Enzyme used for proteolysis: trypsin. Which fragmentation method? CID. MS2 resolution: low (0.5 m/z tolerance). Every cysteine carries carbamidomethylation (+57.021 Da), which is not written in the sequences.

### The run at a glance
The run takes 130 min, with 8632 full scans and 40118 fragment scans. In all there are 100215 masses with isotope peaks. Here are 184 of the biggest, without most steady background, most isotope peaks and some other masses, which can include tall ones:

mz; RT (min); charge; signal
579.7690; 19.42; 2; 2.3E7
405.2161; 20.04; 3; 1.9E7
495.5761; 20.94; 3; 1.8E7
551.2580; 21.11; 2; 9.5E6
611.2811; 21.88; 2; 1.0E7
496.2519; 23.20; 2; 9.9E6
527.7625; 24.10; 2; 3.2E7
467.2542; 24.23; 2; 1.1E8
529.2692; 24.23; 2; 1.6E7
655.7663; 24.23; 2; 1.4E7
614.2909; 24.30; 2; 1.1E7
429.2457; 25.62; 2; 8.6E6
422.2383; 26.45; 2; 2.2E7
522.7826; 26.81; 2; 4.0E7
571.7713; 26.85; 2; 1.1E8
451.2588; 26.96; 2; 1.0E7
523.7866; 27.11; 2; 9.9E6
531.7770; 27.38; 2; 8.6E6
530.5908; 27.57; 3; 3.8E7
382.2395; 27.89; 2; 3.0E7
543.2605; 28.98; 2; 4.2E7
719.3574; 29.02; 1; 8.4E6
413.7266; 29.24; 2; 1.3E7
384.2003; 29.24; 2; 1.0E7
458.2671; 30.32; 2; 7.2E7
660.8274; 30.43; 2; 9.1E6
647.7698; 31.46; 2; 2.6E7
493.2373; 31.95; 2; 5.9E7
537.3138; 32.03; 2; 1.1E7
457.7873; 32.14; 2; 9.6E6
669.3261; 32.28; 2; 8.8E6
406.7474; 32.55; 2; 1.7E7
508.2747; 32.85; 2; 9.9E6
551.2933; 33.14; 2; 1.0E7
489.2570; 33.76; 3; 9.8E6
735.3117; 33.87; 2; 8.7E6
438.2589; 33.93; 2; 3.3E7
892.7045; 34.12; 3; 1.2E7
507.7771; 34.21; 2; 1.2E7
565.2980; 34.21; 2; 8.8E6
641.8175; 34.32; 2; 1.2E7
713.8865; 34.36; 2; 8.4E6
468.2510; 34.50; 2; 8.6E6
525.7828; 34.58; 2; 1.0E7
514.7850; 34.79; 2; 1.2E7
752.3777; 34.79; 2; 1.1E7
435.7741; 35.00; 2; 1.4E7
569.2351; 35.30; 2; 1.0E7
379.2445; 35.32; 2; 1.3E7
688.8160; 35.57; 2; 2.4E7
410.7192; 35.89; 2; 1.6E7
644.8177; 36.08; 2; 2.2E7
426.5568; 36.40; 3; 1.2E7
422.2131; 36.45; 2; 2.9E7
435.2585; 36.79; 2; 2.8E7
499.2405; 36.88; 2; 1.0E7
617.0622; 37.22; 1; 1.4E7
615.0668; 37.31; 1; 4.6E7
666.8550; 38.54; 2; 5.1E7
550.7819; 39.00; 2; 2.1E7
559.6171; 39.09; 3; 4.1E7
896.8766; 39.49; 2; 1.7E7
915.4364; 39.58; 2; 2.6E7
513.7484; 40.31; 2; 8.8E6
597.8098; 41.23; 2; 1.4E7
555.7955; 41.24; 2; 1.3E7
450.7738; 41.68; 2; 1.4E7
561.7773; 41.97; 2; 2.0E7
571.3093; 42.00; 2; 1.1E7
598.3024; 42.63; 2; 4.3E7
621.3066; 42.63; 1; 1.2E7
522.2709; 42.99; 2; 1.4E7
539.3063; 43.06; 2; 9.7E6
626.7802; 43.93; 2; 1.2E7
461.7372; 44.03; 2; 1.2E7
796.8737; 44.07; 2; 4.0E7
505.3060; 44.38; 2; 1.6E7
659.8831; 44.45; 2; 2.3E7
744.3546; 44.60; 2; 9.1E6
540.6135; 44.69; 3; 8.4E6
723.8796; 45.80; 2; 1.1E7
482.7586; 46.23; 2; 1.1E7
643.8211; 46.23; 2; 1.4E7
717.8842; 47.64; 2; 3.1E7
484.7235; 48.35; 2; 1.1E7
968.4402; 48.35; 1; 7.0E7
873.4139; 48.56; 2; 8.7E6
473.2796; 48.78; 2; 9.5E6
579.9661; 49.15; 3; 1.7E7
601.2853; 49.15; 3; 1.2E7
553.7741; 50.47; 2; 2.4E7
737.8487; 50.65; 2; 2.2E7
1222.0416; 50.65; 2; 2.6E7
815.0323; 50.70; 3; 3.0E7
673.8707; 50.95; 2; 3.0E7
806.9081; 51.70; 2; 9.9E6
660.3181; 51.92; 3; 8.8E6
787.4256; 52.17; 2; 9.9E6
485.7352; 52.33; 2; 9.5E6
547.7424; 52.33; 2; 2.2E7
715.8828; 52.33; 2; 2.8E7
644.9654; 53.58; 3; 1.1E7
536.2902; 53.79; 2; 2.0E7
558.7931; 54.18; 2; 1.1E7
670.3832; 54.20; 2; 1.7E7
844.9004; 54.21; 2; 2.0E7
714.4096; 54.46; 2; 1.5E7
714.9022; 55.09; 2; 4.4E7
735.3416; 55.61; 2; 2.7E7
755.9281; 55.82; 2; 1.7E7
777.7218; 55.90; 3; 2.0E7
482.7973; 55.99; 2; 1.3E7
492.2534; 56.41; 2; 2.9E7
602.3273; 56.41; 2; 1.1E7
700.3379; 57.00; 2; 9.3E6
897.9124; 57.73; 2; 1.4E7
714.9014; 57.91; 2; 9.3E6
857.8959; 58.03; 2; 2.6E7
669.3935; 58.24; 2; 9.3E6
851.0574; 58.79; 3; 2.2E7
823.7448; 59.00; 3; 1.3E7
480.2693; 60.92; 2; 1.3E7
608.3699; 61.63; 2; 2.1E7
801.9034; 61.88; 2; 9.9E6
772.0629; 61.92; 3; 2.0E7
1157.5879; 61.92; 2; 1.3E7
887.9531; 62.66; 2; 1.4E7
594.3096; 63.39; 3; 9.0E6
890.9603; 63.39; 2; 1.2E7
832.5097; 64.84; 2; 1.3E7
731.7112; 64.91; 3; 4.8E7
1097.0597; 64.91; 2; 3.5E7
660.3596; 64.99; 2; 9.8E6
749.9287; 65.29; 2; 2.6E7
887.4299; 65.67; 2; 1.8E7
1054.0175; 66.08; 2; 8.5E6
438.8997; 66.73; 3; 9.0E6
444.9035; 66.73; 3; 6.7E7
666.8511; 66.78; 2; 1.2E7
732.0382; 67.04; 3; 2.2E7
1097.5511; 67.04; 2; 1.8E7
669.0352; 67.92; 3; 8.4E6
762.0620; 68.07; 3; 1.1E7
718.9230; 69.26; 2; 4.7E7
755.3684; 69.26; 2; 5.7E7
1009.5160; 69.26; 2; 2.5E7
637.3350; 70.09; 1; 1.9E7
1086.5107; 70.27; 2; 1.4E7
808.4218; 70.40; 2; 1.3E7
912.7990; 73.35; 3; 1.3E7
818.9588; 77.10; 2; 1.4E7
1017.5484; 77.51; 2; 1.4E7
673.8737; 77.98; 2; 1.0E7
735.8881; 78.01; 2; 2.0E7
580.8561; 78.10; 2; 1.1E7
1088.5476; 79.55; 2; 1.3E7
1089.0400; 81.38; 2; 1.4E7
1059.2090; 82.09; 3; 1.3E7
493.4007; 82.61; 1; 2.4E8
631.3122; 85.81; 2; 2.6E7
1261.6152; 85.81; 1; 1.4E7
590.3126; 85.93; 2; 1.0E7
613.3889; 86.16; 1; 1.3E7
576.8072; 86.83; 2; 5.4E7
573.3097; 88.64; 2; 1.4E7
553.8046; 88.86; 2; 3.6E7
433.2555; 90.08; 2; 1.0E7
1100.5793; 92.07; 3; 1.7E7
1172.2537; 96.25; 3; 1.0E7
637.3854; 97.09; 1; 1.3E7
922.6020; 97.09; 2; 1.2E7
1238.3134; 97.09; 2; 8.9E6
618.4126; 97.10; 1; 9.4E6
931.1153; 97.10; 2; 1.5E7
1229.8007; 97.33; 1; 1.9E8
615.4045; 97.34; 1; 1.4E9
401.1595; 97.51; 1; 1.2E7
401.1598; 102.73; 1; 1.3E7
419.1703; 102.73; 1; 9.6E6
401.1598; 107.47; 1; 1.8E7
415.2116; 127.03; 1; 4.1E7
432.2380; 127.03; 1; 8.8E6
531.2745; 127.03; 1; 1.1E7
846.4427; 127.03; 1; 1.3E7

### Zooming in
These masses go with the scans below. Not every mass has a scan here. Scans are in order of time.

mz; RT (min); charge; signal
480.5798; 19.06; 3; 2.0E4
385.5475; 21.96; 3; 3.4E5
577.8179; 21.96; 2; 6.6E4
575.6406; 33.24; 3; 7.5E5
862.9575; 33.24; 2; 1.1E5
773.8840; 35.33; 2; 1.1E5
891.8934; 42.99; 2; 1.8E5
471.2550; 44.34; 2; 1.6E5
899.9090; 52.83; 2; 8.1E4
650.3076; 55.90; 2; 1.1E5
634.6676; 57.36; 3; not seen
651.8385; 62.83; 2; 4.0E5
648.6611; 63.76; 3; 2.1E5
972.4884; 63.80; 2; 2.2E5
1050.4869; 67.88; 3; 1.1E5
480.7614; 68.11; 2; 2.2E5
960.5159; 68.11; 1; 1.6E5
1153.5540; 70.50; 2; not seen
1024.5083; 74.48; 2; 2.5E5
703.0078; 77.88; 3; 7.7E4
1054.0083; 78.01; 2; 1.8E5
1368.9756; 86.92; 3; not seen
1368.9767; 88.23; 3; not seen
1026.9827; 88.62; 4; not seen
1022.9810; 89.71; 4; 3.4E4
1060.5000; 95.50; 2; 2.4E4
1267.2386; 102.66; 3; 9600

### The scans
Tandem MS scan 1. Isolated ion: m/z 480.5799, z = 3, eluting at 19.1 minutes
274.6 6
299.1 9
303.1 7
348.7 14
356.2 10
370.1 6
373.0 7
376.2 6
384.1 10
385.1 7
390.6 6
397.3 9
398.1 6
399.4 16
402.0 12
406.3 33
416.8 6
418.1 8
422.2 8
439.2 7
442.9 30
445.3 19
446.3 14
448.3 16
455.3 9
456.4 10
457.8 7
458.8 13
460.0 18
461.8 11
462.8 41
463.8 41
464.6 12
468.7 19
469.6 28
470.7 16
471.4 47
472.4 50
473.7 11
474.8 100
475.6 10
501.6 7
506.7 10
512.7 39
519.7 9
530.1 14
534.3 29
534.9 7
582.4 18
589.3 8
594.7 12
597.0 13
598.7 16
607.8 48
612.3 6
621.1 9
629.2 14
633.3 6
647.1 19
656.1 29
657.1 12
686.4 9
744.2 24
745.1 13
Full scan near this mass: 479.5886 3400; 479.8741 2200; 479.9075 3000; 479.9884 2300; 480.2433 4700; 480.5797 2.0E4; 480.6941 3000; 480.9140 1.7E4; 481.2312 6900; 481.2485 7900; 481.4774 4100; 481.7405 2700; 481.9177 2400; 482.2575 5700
Best candidate: KEDSHVDVQVQR - 99%
Matched peaks: 303.1 [y(2)], 402.0 [y(3)], 530.1 [y(4)], 629.2 [y(5)], 744.2 [y(6)], 422.2 [y(7)(2+)], 534.3 [y(9)(2+)], 656.1 [y(11)(2+)], 373.0 [b(3)], 460.0 [b(4)], 597.0 [b(5)], 299.1 [b(5)(2+)], 348.7 [b(6)(2+)], 406.3 [b(7)(2+)], 519.7 [b(9)(2+)], 633.3 [b(11)(2+)], 384.1 [y(3)-H2O], 474.8 [p-H2O(3+)], 745.1 [y(6) 13C]

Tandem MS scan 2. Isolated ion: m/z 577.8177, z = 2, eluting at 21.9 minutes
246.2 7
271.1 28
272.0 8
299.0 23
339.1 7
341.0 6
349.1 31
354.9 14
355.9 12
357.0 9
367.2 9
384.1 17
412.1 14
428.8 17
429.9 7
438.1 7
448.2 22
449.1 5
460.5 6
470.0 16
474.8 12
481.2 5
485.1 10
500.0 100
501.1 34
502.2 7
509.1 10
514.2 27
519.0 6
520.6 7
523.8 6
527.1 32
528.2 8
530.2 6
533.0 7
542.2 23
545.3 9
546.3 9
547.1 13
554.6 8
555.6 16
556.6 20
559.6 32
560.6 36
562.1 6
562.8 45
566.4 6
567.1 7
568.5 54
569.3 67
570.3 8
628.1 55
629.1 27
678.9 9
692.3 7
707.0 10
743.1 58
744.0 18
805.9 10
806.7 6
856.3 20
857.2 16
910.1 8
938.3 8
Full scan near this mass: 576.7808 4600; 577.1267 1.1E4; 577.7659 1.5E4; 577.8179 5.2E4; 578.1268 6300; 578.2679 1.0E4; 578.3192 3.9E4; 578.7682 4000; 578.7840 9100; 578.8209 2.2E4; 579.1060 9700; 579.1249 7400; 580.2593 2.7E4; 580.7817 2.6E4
Best candidate: AGGLLDKPGGNR - 99%
Matched peaks: 500.0 [y(5)], 628.1 [y(6)], 743.1 [y(7)], 856.3 [y(8)], 428.8 [y(8)(2+)], 542.2 [y(11)(2+)], 299.0 [b(4)], 412.1 [b(5)], 527.1 [b(6)], 509.1 [b(6)-H2O], 384.1 [a(5)], 271.1 [a(4) or y(2)-H2O], 568.5 [p-H2O(2+)], 501.1 [y(5) 13C], 528.2 [b(6) 13C], 629.1 [y(6) 13C], 744.0 [y(7) 13C]

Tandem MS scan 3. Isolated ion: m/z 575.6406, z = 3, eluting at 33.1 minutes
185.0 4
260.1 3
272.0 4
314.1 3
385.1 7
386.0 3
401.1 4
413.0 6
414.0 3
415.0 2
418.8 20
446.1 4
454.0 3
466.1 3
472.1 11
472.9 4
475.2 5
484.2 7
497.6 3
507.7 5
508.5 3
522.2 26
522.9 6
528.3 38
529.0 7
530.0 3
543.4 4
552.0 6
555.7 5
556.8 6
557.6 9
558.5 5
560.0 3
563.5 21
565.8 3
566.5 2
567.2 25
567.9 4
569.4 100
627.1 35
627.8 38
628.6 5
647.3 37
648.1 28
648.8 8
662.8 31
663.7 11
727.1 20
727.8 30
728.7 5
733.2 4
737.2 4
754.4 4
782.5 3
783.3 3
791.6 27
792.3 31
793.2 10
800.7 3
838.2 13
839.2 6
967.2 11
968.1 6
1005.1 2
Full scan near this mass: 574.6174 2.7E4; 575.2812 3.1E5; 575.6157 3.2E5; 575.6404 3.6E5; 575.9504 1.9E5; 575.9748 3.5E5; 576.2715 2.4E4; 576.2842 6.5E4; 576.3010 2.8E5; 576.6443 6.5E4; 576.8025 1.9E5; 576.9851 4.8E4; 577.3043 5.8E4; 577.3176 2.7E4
Best candidate: AAEEAPAAATEVKPELK - 99%
Matched peaks: 260.1 [y(2)], 543.4 [y(10)(2+)], 627.8 [y(12)(2+)], 418.8 [y(12)(3+)], 662.8 [y(13)(2+)], 727.8 [y(14)(2+)], 792.3 [y(15)(2+)], 528.3 [y(15)(3+)], 272.0 [b(3)], 401.1 [b(4)], 472.1 [b(5)], 569.4 [b(6)], 782.5 [b(9)], 472.9 [b(5) 13C]

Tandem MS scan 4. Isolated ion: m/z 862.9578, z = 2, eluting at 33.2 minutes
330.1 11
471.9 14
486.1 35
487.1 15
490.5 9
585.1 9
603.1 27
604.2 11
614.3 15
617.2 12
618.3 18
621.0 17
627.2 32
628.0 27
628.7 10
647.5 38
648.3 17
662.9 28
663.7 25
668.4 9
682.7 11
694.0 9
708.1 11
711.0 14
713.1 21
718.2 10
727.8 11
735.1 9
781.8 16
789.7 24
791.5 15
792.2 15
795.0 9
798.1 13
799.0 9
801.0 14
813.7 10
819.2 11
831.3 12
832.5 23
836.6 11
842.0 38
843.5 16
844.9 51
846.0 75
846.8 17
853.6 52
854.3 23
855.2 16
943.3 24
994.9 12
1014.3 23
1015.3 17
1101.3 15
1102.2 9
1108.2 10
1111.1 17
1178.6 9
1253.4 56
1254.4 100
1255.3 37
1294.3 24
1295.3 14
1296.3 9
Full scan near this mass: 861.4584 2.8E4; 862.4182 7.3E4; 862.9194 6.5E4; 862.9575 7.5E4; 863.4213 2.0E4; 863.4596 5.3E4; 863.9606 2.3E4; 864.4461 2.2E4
Best candidate: AAEEAPAAATEVKPELK - 99%
Matched peaks: 486.1 [y(4)], 713.1 [y(6)], 943.3 [y(8)], 1014.3 [y(9)], 1253.4 [y(12)], 627.2 [y(12)(2+)], 662.9 [y(13)(2+)], 471.9 [b(5)], 711.0 [b(8)], 853.6 [p-H2O(2+)], 487.1 [y(4) 13C], 1015.3 [y(9) 13C]

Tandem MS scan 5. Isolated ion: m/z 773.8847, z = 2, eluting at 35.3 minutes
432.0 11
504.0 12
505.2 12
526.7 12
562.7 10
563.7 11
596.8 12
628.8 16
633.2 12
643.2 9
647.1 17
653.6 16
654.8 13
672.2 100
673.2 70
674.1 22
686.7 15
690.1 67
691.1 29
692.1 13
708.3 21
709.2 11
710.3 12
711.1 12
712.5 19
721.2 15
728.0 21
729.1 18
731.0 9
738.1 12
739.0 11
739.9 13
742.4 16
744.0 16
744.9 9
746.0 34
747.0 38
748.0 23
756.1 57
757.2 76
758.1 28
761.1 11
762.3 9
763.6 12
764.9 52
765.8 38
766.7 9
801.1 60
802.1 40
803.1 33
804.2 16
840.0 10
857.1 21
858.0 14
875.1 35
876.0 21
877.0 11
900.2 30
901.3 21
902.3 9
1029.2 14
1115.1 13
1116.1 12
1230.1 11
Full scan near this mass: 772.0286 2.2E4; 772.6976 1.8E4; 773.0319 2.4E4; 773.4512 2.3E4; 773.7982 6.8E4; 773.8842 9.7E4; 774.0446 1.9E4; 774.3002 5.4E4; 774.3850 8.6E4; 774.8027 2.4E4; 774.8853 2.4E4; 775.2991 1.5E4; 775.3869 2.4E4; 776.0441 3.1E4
Best candidate: SSESQQVEPDLTVK - 30%
Matched peaks: 672.2 [y(6)], 801.1 [y(7)], 900.2 [y(8)], 686.7 [y(12)(2+)], 647.1 [b(6)], 746.0 [b(7)], 875.1 [b(8)], 728.0 [b(7)-H2O], 857.1 [b(8)-H2O], 764.9 [p-H2O(2+)], 802.1 [y(7) 13C], 858.0 [b(8)-H2O 13C], 876.0 [b(8) 13C], 901.3 [y(8) 13C]

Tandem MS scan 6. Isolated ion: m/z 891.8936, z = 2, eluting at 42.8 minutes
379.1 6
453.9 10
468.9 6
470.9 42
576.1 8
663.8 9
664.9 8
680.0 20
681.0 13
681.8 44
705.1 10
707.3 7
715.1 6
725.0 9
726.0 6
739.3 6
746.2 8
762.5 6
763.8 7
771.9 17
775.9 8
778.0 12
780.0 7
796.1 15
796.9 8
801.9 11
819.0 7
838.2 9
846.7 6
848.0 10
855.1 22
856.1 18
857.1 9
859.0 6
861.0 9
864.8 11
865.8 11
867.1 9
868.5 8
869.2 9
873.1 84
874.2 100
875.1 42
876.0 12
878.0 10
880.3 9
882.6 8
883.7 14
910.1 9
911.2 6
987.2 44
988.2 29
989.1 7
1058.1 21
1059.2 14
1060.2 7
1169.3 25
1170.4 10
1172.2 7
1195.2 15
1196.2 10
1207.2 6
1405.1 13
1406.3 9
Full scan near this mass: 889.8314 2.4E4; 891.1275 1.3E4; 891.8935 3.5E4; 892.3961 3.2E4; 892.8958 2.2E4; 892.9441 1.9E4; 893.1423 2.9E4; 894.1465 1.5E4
Best candidate: FSGCCLANPAEDGSGIK - 90%
Matched peaks: 576.1 [y(6)], 705.1 [y(7)], 873.1 [y(9)], 987.2 [y(10)], 1058.1 [y(11)], 746.2 [y(14)(2+)], 725.0 [b(6)], 796.1 [b(7)], 910.1 [b(8)], 1207.2 [b(11)], 855.1 [y(9)-H2O], 778.0 [b(7)-H2O], 882.6 [p-H2O(2+)], 796.9 [b(7) 13C], 911.2 [b(8) 13C], 988.2 [y(10) 13C], 1059.2 [y(11) 13C]

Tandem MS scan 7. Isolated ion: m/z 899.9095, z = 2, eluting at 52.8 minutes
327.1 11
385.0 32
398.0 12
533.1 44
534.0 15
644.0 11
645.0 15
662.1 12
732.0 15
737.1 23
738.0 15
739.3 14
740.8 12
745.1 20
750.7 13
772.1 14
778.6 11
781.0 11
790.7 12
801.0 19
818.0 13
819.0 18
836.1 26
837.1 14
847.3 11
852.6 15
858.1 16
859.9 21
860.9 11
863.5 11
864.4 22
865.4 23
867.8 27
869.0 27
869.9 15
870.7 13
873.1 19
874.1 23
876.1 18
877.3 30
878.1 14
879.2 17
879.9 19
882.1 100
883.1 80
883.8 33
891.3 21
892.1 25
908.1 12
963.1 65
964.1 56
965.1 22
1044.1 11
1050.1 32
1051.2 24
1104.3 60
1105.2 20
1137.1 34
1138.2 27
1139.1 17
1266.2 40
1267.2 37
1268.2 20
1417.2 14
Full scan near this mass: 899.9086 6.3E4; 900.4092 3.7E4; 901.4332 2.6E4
Best candidate: AM[Oxidation]SNIESSPEGFNMLR - 99%
Matched peaks: 737.1 [y(6)], 963.1 [y(8)], 1050.1 [y(9)], 1137.1 [y(10)], 790.7 [y(14)(2+)], 864.4 [y(15)(2+)], 836.1 [b(8)], 644.0 [b(6)-H2O], 645.0 [b(6)-NH3], 732.0 [b(7)-NH3], 818.0 [b(8)-H2O], 819.0 [b(8)-NH3], 1044.1 [b(10)-H2O], 533.1 [y(4) or b(5)], 662.1 [b(6) or y(5)-H2O], 1266.2 [y(11) or b(12)], 837.1 [b(8) 13C], 1051.2 [y(9) 13C], 1138.2 [y(10) 13C]

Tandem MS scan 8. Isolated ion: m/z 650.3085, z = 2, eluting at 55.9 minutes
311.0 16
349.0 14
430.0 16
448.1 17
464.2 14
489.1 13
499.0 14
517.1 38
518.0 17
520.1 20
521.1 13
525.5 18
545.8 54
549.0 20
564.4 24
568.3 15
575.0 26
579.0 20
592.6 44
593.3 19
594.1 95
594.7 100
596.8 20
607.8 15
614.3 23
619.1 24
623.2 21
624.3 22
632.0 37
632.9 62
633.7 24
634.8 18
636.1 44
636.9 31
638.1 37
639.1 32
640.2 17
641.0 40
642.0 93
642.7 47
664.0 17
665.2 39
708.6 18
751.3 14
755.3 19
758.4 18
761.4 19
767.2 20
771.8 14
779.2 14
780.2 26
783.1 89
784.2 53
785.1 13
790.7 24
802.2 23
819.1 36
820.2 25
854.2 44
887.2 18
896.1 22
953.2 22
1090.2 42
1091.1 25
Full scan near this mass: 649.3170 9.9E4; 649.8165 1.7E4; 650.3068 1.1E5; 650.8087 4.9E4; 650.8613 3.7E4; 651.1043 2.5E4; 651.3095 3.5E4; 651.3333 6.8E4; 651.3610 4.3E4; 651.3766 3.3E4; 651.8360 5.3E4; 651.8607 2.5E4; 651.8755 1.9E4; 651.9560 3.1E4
Best candidate: N[Deamidated]GSSGIFSSLDSK - 95%
Matched peaks: 349.0 [y(3)], 549.0 [y(5)], 636.1 [y(6)], 783.1 [y(7)], 896.1 [y(8)], 953.2 [y(9)], 592.6 [y(12)(2+)], 517.1 [b(6)], 664.0 [b(7)], 751.3 [b(8)], 619.1 [y(6)-NH3], 499.0 [b(6)-H2O], 641.0 [p-H2O(2+)], 518.0 [b(6) 13C], 784.2 [y(7) 13C]

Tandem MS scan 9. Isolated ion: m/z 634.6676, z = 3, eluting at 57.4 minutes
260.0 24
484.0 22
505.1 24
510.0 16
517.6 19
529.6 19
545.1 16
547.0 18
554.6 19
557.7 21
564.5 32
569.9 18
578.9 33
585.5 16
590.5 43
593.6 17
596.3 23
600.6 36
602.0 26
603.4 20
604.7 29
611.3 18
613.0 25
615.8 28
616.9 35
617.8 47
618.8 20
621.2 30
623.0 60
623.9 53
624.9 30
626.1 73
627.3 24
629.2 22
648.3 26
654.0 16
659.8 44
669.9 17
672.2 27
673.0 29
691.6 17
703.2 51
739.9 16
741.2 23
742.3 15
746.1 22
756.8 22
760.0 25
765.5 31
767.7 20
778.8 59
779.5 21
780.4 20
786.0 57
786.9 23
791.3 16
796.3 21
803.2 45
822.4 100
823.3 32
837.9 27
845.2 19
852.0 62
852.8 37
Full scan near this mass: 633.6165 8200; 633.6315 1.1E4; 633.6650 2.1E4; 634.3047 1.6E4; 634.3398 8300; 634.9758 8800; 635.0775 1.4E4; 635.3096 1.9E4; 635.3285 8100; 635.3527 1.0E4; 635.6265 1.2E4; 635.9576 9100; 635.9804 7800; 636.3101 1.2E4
Best candidate: none found

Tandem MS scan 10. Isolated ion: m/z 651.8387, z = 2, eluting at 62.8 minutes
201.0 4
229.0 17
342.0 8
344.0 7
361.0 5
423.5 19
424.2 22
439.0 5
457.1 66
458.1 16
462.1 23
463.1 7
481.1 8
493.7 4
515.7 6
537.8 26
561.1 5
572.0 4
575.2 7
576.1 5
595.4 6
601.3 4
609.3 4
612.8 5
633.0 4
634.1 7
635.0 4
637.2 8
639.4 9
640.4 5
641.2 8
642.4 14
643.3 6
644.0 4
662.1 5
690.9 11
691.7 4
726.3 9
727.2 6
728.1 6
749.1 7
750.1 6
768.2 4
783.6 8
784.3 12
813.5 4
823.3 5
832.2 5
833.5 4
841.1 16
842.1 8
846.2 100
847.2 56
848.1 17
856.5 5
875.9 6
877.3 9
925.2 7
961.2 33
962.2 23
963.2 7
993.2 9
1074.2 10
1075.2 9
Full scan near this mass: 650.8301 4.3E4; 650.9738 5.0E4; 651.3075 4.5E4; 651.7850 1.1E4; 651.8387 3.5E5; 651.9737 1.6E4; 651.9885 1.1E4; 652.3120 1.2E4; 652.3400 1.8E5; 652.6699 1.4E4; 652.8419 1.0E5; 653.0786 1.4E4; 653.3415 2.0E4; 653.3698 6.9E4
Best candidate: LDIDPSSITWR - 99%
Matched peaks: 361.0 [y(2)], 462.1 [y(3)], 575.2 [y(4)], 662.1 [y(5)], 749.1 [y(6)], 846.2 [y(7)], 423.5 [y(7)(2+)], 961.2 [y(8)], 481.1 [y(8)(2+)], 1074.2 [y(9)], 537.8 [y(9)(2+)], 229.0 [b(2)], 342.0 [b(3)], 457.1 [b(4)], 641.2 [b(6)], 841.1 [b(8)], 344.0 [y(2)-NH3], 439.0 [b(4)-H2O], 823.3 [b(8)-H2O], 201.0 [a(2)], 642.4 [p-H2O(2+)], 458.1 [b(4) 13C], 463.1 [y(3) 13C], 842.1 [b(8) 13C], 847.2 [y(7) 13C], 962.2 [y(8) 13C]

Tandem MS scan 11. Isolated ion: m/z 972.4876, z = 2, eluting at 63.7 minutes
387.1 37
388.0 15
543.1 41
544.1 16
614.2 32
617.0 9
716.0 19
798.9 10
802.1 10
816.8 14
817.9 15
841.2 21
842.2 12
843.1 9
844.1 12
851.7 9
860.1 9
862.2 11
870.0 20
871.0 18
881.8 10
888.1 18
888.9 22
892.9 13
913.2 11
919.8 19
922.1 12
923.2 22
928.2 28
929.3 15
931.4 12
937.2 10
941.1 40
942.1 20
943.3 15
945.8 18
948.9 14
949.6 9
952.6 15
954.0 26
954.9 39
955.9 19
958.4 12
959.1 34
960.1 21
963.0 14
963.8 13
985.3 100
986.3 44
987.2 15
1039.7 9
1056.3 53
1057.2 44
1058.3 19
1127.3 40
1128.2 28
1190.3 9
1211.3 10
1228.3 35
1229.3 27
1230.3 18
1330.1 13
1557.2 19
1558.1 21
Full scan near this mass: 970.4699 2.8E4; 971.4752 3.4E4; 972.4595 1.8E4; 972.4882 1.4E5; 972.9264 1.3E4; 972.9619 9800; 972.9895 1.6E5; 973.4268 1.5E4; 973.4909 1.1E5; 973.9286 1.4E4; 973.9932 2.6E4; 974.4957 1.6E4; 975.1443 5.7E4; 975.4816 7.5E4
Best candidate: ADGDEEVTAAGSNIAGVVLR - 99%
Matched peaks: 387.1 [y(3)], 543.1 [y(5)], 614.2 [y(6)], 841.2 [y(8)], 928.2 [y(9)], 985.3 [y(10)], 1056.3 [y(11)], 1127.3 [y(12)], 1228.3 [y(13)], 617.0 [b(6)], 716.0 [b(7)], 888.1 [b(9)], 959.1 [b(10)], 941.1 [b(10)-H2O], 860.1 [a(9)], 544.1 [y(5) 13C], 842.2 [y(8) 13C], 929.3 [y(9) 13C], 942.1 [b(10)-H2O 13C], 960.1 [b(10) 13C], 986.3 [y(10) 13C], 1057.2 [y(11) 13C], 1128.2 [y(12) 13C], 1229.3 [y(13) 13C]

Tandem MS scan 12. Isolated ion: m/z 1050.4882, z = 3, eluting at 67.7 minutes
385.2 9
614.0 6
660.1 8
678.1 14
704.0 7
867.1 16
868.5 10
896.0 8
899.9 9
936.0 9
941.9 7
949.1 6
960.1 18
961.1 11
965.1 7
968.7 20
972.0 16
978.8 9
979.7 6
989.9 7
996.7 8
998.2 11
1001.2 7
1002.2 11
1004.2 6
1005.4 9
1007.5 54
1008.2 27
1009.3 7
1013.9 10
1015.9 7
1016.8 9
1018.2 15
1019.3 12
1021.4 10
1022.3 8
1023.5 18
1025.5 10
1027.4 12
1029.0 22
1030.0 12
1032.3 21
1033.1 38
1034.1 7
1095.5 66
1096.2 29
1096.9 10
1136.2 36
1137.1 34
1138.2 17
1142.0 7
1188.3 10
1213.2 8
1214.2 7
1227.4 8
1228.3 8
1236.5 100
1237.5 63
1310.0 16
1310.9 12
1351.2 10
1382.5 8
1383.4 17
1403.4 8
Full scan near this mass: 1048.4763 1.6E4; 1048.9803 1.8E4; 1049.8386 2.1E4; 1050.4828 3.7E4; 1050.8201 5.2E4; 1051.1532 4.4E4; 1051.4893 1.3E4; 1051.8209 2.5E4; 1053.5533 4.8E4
Best candidate: SGAEWM[Oxidation]PGQPRPPYLDGSAPGDYGFDPLR - 90%
Matched peaks: 385.2 [y(3)], 867.1 [y(7)], 1136.2 [y(10)], 1351.2 [y(13)], 968.7 [y(18)(2+)], 1095.5 [y(20)(2+)], 1188.3 [y(22)(2+)], 1236.5 [y(23)(2+)], 1310.0 [y(24)(2+)], 1403.4 [y(25)(2+)], 978.8 [y(26)(3+)], 678.1 [b(6)], 960.1 [b(9)], 1213.2 [b(11)], 899.9 [b(16)(2+)], 972.0 [b(18)(2+)], 1007.5 [b(19)(2+)], 1142.0 [b(22)(2+)], 1383.4 [b(26)(2+)], 1227.4 [y(23)-H2O(2+)], 660.1 [b(6)-H2O], 998.2 [b(19)-H2O(2+)], 1021.4 [y(28)(3+) or y(9)-H2O], 961.1 [b(9) 13C], 1214.2 [b(11) 13C]

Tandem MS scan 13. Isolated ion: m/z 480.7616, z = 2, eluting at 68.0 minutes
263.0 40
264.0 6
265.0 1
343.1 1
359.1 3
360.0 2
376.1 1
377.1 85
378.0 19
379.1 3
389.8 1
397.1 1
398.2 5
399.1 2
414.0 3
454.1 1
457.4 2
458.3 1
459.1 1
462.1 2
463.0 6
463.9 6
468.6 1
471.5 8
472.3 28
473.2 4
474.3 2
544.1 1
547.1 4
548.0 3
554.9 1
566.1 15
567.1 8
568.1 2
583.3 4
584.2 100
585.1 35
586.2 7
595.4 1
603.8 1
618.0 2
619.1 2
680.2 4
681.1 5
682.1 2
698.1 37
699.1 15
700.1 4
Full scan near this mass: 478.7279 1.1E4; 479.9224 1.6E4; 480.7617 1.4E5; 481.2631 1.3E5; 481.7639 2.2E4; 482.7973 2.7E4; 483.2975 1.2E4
Best candidate: QTLAGLNPF - 98%
Matched peaks: 263.0 [y(2)], 377.1 [y(3)], 547.1 [y(5)], 618.0 [y(6)], 414.0 [b(4)], 584.2 [b(6)], 698.1 [b(7)], 359.1 [y(3)-H2O], 566.1 [b(6)-H2O], 680.2 [b(7)-H2O], 681.1 [b(7)-NH3], 471.5 [p-H2O(2+)], 378.0 [y(3) 13C], 585.1 [b(6) 13C], 682.1 [b(7)-NH3 13C], 699.1 [b(7) 13C]

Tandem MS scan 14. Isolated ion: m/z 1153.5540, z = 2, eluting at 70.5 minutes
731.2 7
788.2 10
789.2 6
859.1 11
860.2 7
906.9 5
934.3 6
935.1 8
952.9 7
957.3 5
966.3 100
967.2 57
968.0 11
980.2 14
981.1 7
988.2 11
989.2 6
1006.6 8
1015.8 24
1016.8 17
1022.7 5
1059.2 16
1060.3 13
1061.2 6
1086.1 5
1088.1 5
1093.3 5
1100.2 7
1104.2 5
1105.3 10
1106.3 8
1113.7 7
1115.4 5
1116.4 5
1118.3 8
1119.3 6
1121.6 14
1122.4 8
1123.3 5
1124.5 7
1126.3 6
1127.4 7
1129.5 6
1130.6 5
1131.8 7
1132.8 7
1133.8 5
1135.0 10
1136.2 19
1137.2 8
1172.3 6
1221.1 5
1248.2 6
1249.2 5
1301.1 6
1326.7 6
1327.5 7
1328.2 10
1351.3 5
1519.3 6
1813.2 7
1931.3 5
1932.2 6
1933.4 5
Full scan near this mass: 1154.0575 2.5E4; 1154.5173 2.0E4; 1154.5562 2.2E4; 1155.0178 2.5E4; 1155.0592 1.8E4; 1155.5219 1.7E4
Best candidate: FQVPGEM[Oxidation]EAEIAEAGGADSLLR - 90%
Matched peaks: 731.2 [y(7)], 859.1 [y(9)], 1059.2 [y(11)], 1172.3 [y(12)], 966.3 [y(19)(2+)], 1015.8 [y(20)(2+)], 934.3 [b(8)], 788.2 [y(8) or b(7)-NH3], 988.2 [y(10) or b(9)-NH3], 860.2 [y(9) 13C], 1060.3 [y(11) 13C]

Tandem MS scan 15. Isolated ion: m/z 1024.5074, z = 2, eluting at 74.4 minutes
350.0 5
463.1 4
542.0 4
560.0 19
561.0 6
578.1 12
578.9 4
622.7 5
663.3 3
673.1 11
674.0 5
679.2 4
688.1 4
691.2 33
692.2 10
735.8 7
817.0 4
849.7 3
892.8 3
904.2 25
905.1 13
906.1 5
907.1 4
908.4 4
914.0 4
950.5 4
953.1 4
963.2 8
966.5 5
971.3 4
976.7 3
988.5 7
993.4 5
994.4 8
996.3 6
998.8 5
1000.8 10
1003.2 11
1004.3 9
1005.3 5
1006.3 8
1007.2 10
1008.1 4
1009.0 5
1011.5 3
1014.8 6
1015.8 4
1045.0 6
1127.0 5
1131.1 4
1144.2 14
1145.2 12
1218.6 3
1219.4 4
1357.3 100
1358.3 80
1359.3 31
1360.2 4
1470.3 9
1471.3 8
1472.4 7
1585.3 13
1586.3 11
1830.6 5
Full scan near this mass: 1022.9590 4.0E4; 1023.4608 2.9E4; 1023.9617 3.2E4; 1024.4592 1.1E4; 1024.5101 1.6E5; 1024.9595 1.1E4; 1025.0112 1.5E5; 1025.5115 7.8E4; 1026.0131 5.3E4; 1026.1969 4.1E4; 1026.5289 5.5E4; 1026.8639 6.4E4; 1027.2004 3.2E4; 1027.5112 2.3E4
Best candidate: SFDIDLPEQVSEDELIAK - 99%
Matched peaks: 688.1 [y(6)], 817.0 [y(7)], 904.2 [y(8)], 1003.2 [y(9)], 1131.1 [y(10)], 1357.3 [y(12)], 679.2 [y(12)(2+)], 1470.3 [y(13)], 735.8 [y(13)(2+)], 1585.3 [y(14)], 849.7 [y(15)(2+)], 350.0 [b(3)], 463.1 [b(4)], 578.1 [b(5)], 691.2 [b(6)], 1045.0 [b(9)], 1144.2 [b(10)], 1830.6 [b(16)], 560.0 [b(5)-H2O], 673.1 [b(6)-H2O], 561.0 [b(5)-H2O 13C], 578.9 [b(5) 13C], 674.0 [b(6)-H2O 13C], 692.2 [b(6) 13C], 905.1 [y(8) 13C], 1145.2 [b(10) 13C], 1358.3 [y(12) 13C], 1471.3 [y(13) 13C]

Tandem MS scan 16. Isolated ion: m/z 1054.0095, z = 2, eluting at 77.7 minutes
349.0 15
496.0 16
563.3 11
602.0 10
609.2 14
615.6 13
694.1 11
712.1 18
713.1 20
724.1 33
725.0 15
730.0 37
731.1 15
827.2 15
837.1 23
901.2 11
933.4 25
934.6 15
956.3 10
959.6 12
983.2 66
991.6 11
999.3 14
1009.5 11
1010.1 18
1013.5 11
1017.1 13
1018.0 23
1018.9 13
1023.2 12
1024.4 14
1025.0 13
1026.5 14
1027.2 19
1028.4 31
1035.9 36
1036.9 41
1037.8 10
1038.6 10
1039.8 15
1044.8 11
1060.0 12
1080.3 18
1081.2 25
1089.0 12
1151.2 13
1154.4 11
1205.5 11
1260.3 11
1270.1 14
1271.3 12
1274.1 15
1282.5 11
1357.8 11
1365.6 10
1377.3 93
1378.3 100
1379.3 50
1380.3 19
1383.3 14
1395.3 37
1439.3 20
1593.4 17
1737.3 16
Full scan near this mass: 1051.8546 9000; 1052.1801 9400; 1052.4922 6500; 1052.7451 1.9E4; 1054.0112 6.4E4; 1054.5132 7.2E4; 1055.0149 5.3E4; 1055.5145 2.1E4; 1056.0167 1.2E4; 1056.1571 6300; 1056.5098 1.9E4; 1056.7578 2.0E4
Best candidate: AAVQGSSEPEAGWLDLFSSR - 99%
Matched peaks: 349.0 [y(3)], 609.2 [y(5)], 724.1 [y(6)], 837.1 [y(7)], 1023.2 [y(8)], 1080.3 [y(9)], 1151.2 [y(10)], 1377.3 [y(12)], 1737.3 [y(16)], 933.4 [y(17)(2+)], 983.2 [y(18)(2+)], 730.0 [b(8)], 827.2 [b(9)], 956.3 [b(10)], 1027.2 [b(11)], 1270.1 [b(13)], 1383.3 [b(14)], 712.1 [b(8)-H2O], 713.1 [b(8)-NH3], 1010.1 [b(11)-NH3], 496.0 [y(4) or b(6)-H2O], 1593.4 [y(14) or b(16)-H2O], 1044.8 [p-H2O(2+)], 725.0 [y(6) 13C], 731.1 [b(8) 13C], 1271.3 [b(13) 13C], 1378.3 [y(12) 13C]

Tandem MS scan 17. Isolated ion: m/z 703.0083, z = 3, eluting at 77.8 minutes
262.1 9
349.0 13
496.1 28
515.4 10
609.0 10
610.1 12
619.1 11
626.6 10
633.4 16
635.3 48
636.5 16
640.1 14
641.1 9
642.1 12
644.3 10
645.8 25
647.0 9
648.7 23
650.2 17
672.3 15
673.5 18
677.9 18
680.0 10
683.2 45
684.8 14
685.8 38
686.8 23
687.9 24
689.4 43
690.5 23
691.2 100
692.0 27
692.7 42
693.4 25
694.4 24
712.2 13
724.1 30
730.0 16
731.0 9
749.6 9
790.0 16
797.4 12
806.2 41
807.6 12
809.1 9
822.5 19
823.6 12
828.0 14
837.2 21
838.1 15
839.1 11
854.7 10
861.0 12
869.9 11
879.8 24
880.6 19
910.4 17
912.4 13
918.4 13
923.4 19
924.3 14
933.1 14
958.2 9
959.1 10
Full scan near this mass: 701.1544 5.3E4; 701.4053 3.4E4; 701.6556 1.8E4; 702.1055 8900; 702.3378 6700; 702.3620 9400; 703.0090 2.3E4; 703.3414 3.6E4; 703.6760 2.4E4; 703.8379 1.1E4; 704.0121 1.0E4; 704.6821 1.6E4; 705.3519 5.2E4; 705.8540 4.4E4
The same neutral mass as scan 16, at another charge and at about the same time. Shared peaks include that scan's b(8), y(3), y(5), y(6) and y(7).
Best candidate: AAVQGSSEPEAGWLDLFSSR - 99%
Matched peaks: 262.1 [y(2)], 349.0 [y(3)], 496.1 [y(4)], 609.0 [y(5)], 724.1 [y(6)], 837.2 [y(7)], 689.4 [y(12)(2+)], 730.0 [b(8)], 635.3 [b(13)(2+)], 692.7 [b(14)(2+)], 749.6 [b(15)(2+)], 806.2 [b(16)(2+)], 879.8 [b(17)(2+)], 923.4 [b(18)(2+)], 683.2 [b(14)-H2O(2+)], 797.4 [y(14)(2+) or b(16)-H2O(2+)], 731.0 [b(8) 13C]

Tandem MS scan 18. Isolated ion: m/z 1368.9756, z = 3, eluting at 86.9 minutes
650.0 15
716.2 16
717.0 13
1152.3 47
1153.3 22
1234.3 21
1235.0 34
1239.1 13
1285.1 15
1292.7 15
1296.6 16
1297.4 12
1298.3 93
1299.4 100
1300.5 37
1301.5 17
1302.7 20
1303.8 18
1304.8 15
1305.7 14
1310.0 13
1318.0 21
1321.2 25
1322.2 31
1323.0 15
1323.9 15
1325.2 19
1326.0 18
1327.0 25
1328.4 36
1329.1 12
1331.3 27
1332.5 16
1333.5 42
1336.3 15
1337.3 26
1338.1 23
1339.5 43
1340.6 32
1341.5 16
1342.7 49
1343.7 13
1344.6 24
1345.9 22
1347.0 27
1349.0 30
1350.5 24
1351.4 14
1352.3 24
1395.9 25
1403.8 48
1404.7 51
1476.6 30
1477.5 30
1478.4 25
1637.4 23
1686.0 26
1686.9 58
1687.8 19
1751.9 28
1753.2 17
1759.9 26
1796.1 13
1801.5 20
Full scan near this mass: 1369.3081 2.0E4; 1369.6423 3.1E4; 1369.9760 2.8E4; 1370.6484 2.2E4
Best candidate: AATSGQAFPQCVFDHWDM[Oxidation]LSSDPLEPGSQAAAIVTDIR - 90%
Matched peaks: 650.0 [y(13)(2+)], 1759.9 [y(31)(2+)], 1339.5 [b(24)(2+)], 1403.8 [b(25)(2+)], 1751.9 [b(33)(2+)], 1801.5 [b(34)(2+)], 716.2 [y(6) or b(8)-H2O]

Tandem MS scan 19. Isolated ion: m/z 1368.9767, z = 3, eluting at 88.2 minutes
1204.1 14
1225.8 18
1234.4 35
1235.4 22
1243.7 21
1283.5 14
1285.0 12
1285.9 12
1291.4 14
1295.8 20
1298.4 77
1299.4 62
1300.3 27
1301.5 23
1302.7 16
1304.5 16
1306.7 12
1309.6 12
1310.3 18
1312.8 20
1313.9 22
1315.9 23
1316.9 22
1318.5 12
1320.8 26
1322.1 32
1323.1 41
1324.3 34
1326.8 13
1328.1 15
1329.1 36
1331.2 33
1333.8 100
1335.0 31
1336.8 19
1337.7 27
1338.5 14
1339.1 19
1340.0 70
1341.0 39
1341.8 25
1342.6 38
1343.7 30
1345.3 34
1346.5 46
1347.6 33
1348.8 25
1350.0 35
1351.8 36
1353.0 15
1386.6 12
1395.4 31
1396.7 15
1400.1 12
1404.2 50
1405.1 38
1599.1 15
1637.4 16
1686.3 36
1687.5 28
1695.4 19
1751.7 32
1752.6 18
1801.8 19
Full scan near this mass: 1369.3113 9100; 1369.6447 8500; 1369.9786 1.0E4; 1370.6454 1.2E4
Best candidate: AATSGQAFPQCVFDHWDM[Oxidation]LSSDPLEPGSQAAAIVTDIR - 90%
Matched peaks: 1686.3 [y(30)(2+)], 1234.4 [b(22)(2+)], 1340.0 [b(24)(2+)], 1404.2 [b(25)(2+)], 1695.4 [b(32)(2+)], 1751.7 [b(33)(2+)]

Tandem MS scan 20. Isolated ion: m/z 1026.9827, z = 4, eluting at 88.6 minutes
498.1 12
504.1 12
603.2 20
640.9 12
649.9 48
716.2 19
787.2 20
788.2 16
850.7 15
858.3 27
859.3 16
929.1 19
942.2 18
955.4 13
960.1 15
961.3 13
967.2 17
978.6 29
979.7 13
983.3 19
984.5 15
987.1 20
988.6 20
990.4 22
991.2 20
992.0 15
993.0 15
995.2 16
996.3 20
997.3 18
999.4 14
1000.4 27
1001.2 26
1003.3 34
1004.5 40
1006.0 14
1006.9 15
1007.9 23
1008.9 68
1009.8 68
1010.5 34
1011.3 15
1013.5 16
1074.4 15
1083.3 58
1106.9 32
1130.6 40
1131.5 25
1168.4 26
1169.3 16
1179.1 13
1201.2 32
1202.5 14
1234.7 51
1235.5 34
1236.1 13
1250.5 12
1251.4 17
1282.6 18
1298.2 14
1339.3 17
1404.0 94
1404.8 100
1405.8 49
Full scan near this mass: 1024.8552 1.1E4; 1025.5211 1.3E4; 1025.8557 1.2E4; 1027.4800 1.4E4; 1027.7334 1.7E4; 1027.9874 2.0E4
Best candidate: AATSGQAFPQCVFDHWDM[Oxidation]LSSDPLEPGSQAAAIVTDIR - 90%
Matched peaks: 504.1 [y(4)], 603.2 [y(5)], 649.9 [y(13)(2+)], 996.3 [y(27)(3+)], 960.1 [b(17)(2+)], 1234.7 [b(22)(2+)], 1404.0 [b(25)(2+)], 498.1 [b(6)-H2O]

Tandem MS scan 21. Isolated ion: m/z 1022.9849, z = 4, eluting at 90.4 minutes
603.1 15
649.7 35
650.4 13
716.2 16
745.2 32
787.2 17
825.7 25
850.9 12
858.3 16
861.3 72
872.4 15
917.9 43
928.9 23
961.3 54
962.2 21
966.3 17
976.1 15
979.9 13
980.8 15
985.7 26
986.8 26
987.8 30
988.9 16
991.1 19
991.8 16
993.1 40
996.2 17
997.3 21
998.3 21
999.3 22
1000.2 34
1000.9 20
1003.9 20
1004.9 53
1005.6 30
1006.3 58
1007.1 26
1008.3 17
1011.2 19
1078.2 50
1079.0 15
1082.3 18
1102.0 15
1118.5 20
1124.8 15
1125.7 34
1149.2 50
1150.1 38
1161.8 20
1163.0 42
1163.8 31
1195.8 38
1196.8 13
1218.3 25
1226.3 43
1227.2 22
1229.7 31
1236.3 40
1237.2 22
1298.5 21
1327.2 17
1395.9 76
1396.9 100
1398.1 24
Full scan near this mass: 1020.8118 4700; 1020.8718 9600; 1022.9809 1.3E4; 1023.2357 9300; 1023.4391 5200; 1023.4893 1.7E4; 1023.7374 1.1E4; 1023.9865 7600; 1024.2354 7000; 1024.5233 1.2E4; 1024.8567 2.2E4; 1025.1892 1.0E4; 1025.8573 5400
Compared with scan 20, this peptide measures about 15.99 Da lighter. Shifted by that mass, divided by the ion's charge: that scan's b(22)(2+) to 1226.3, b(25)(2+) to 1395.9, y(27)(3+) to 991.1.
Best candidate: AATSGQAFPQCVFDHWDMLSSDPLEPGSQAAAIVTDIR - 70%
Matched peaks: 991.1 [y(27)(3+)], 1082.3 [b(19)(2+)], 1125.7 [b(20)(2+)], 1226.3 [b(22)(2+)], 1395.9 [b(25)(2+)], 716.2 [y(6) or b(8)-H2O]

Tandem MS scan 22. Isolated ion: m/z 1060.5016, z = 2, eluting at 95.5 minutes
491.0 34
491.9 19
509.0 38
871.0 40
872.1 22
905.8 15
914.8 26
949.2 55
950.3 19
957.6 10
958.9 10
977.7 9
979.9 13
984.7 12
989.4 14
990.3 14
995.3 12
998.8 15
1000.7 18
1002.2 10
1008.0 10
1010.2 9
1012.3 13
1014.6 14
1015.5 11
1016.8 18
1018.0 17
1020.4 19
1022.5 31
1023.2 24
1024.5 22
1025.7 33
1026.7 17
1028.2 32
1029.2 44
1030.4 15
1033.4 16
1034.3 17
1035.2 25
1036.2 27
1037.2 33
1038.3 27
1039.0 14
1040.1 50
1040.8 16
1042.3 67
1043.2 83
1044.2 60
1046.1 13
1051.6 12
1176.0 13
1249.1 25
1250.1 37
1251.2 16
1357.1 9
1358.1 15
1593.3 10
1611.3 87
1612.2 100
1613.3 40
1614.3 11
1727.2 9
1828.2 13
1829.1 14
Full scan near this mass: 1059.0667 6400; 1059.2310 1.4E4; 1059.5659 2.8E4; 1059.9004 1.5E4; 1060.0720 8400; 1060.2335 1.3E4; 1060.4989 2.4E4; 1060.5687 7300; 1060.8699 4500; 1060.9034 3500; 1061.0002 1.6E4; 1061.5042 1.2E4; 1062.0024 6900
Best candidate: no confident match

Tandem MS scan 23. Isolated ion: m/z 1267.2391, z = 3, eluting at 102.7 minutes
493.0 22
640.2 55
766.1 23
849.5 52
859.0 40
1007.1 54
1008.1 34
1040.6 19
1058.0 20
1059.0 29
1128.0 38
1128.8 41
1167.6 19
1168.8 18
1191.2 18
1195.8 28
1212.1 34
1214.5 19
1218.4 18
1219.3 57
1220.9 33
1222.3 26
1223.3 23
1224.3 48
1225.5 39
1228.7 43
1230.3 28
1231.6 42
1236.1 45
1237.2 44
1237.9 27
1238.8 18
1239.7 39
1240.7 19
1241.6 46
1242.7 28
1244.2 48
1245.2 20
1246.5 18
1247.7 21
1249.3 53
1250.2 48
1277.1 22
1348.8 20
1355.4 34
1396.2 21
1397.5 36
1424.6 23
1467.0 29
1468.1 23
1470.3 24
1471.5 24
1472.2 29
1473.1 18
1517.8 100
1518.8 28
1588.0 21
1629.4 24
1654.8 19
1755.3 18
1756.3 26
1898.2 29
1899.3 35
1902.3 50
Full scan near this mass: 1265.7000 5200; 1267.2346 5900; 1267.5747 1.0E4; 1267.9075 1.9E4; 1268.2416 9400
Best candidate: FLGPFSEQTPSYLTGEFPGDYGWDTAGLSADPETF - 90%
Matched peaks: 1167.6 [b(21)(2+)], 1397.5 [b(25)(2+)], 1517.8 [b(28)(2+)], 1588.0 [b(30)-H2O(2+)]

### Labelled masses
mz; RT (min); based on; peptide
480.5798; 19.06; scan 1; KEDSHVDVQVQR
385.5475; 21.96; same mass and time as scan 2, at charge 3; AGGLLDKPGGNR
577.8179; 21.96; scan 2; AGGLLDKPGGNR
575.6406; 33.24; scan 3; AAEEAPAAATEVKPELK
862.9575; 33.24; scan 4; AAEEAPAAATEVKPELK
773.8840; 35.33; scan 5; SSESQQVEPDLTVK (only a guess)
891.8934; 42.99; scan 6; FSGCCLANPAEDGSGIK
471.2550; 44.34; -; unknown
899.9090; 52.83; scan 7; AM[Oxidation]SNIESSPEGFNMLR
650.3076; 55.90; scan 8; N[Deamidated]GSSGIFSSLDSK
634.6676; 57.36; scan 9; unknown
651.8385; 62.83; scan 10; LDIDPSSITWR
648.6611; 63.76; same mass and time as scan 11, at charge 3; ADGDEEVTAAGSNIAGVVLR
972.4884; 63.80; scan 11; ADGDEEVTAAGSNIAGVVLR
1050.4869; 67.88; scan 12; SGAEWM[Oxidation]PGQPRPPYLDGSAPGDYGFDPLR
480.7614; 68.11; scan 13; QTLAGLNPF
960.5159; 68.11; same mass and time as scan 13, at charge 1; QTLAGLNPF
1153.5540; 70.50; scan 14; FQVPGEM[Oxidation]EAEIAEAGGADSLLR
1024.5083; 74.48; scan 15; SFDIDLPEQVSEDELIAK
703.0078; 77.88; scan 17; AAVQGSSEPEAGWLDLFSSR
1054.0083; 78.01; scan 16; AAVQGSSEPEAGWLDLFSSR
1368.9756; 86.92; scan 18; AATSGQAFPQCVFDHWDM[Oxidation]LSSDPLEPGSQAAAIVTDIR
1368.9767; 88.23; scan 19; AATSGQAFPQCVFDHWDM[Oxidation]LSSDPLEPGSQAAAIVTDIR
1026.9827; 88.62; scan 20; AATSGQAFPQCVFDHWDM[Oxidation]LSSDPLEPGSQAAAIVTDIR
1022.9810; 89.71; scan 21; AATSGQAFPQCVFDHWDMLSSDPLEPGSQAAAIVTDIR (uncertain)
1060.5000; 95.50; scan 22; unknown
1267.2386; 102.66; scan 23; FLGPFSEQTPSYLTGEFPGDYGWDTAGLSADPETF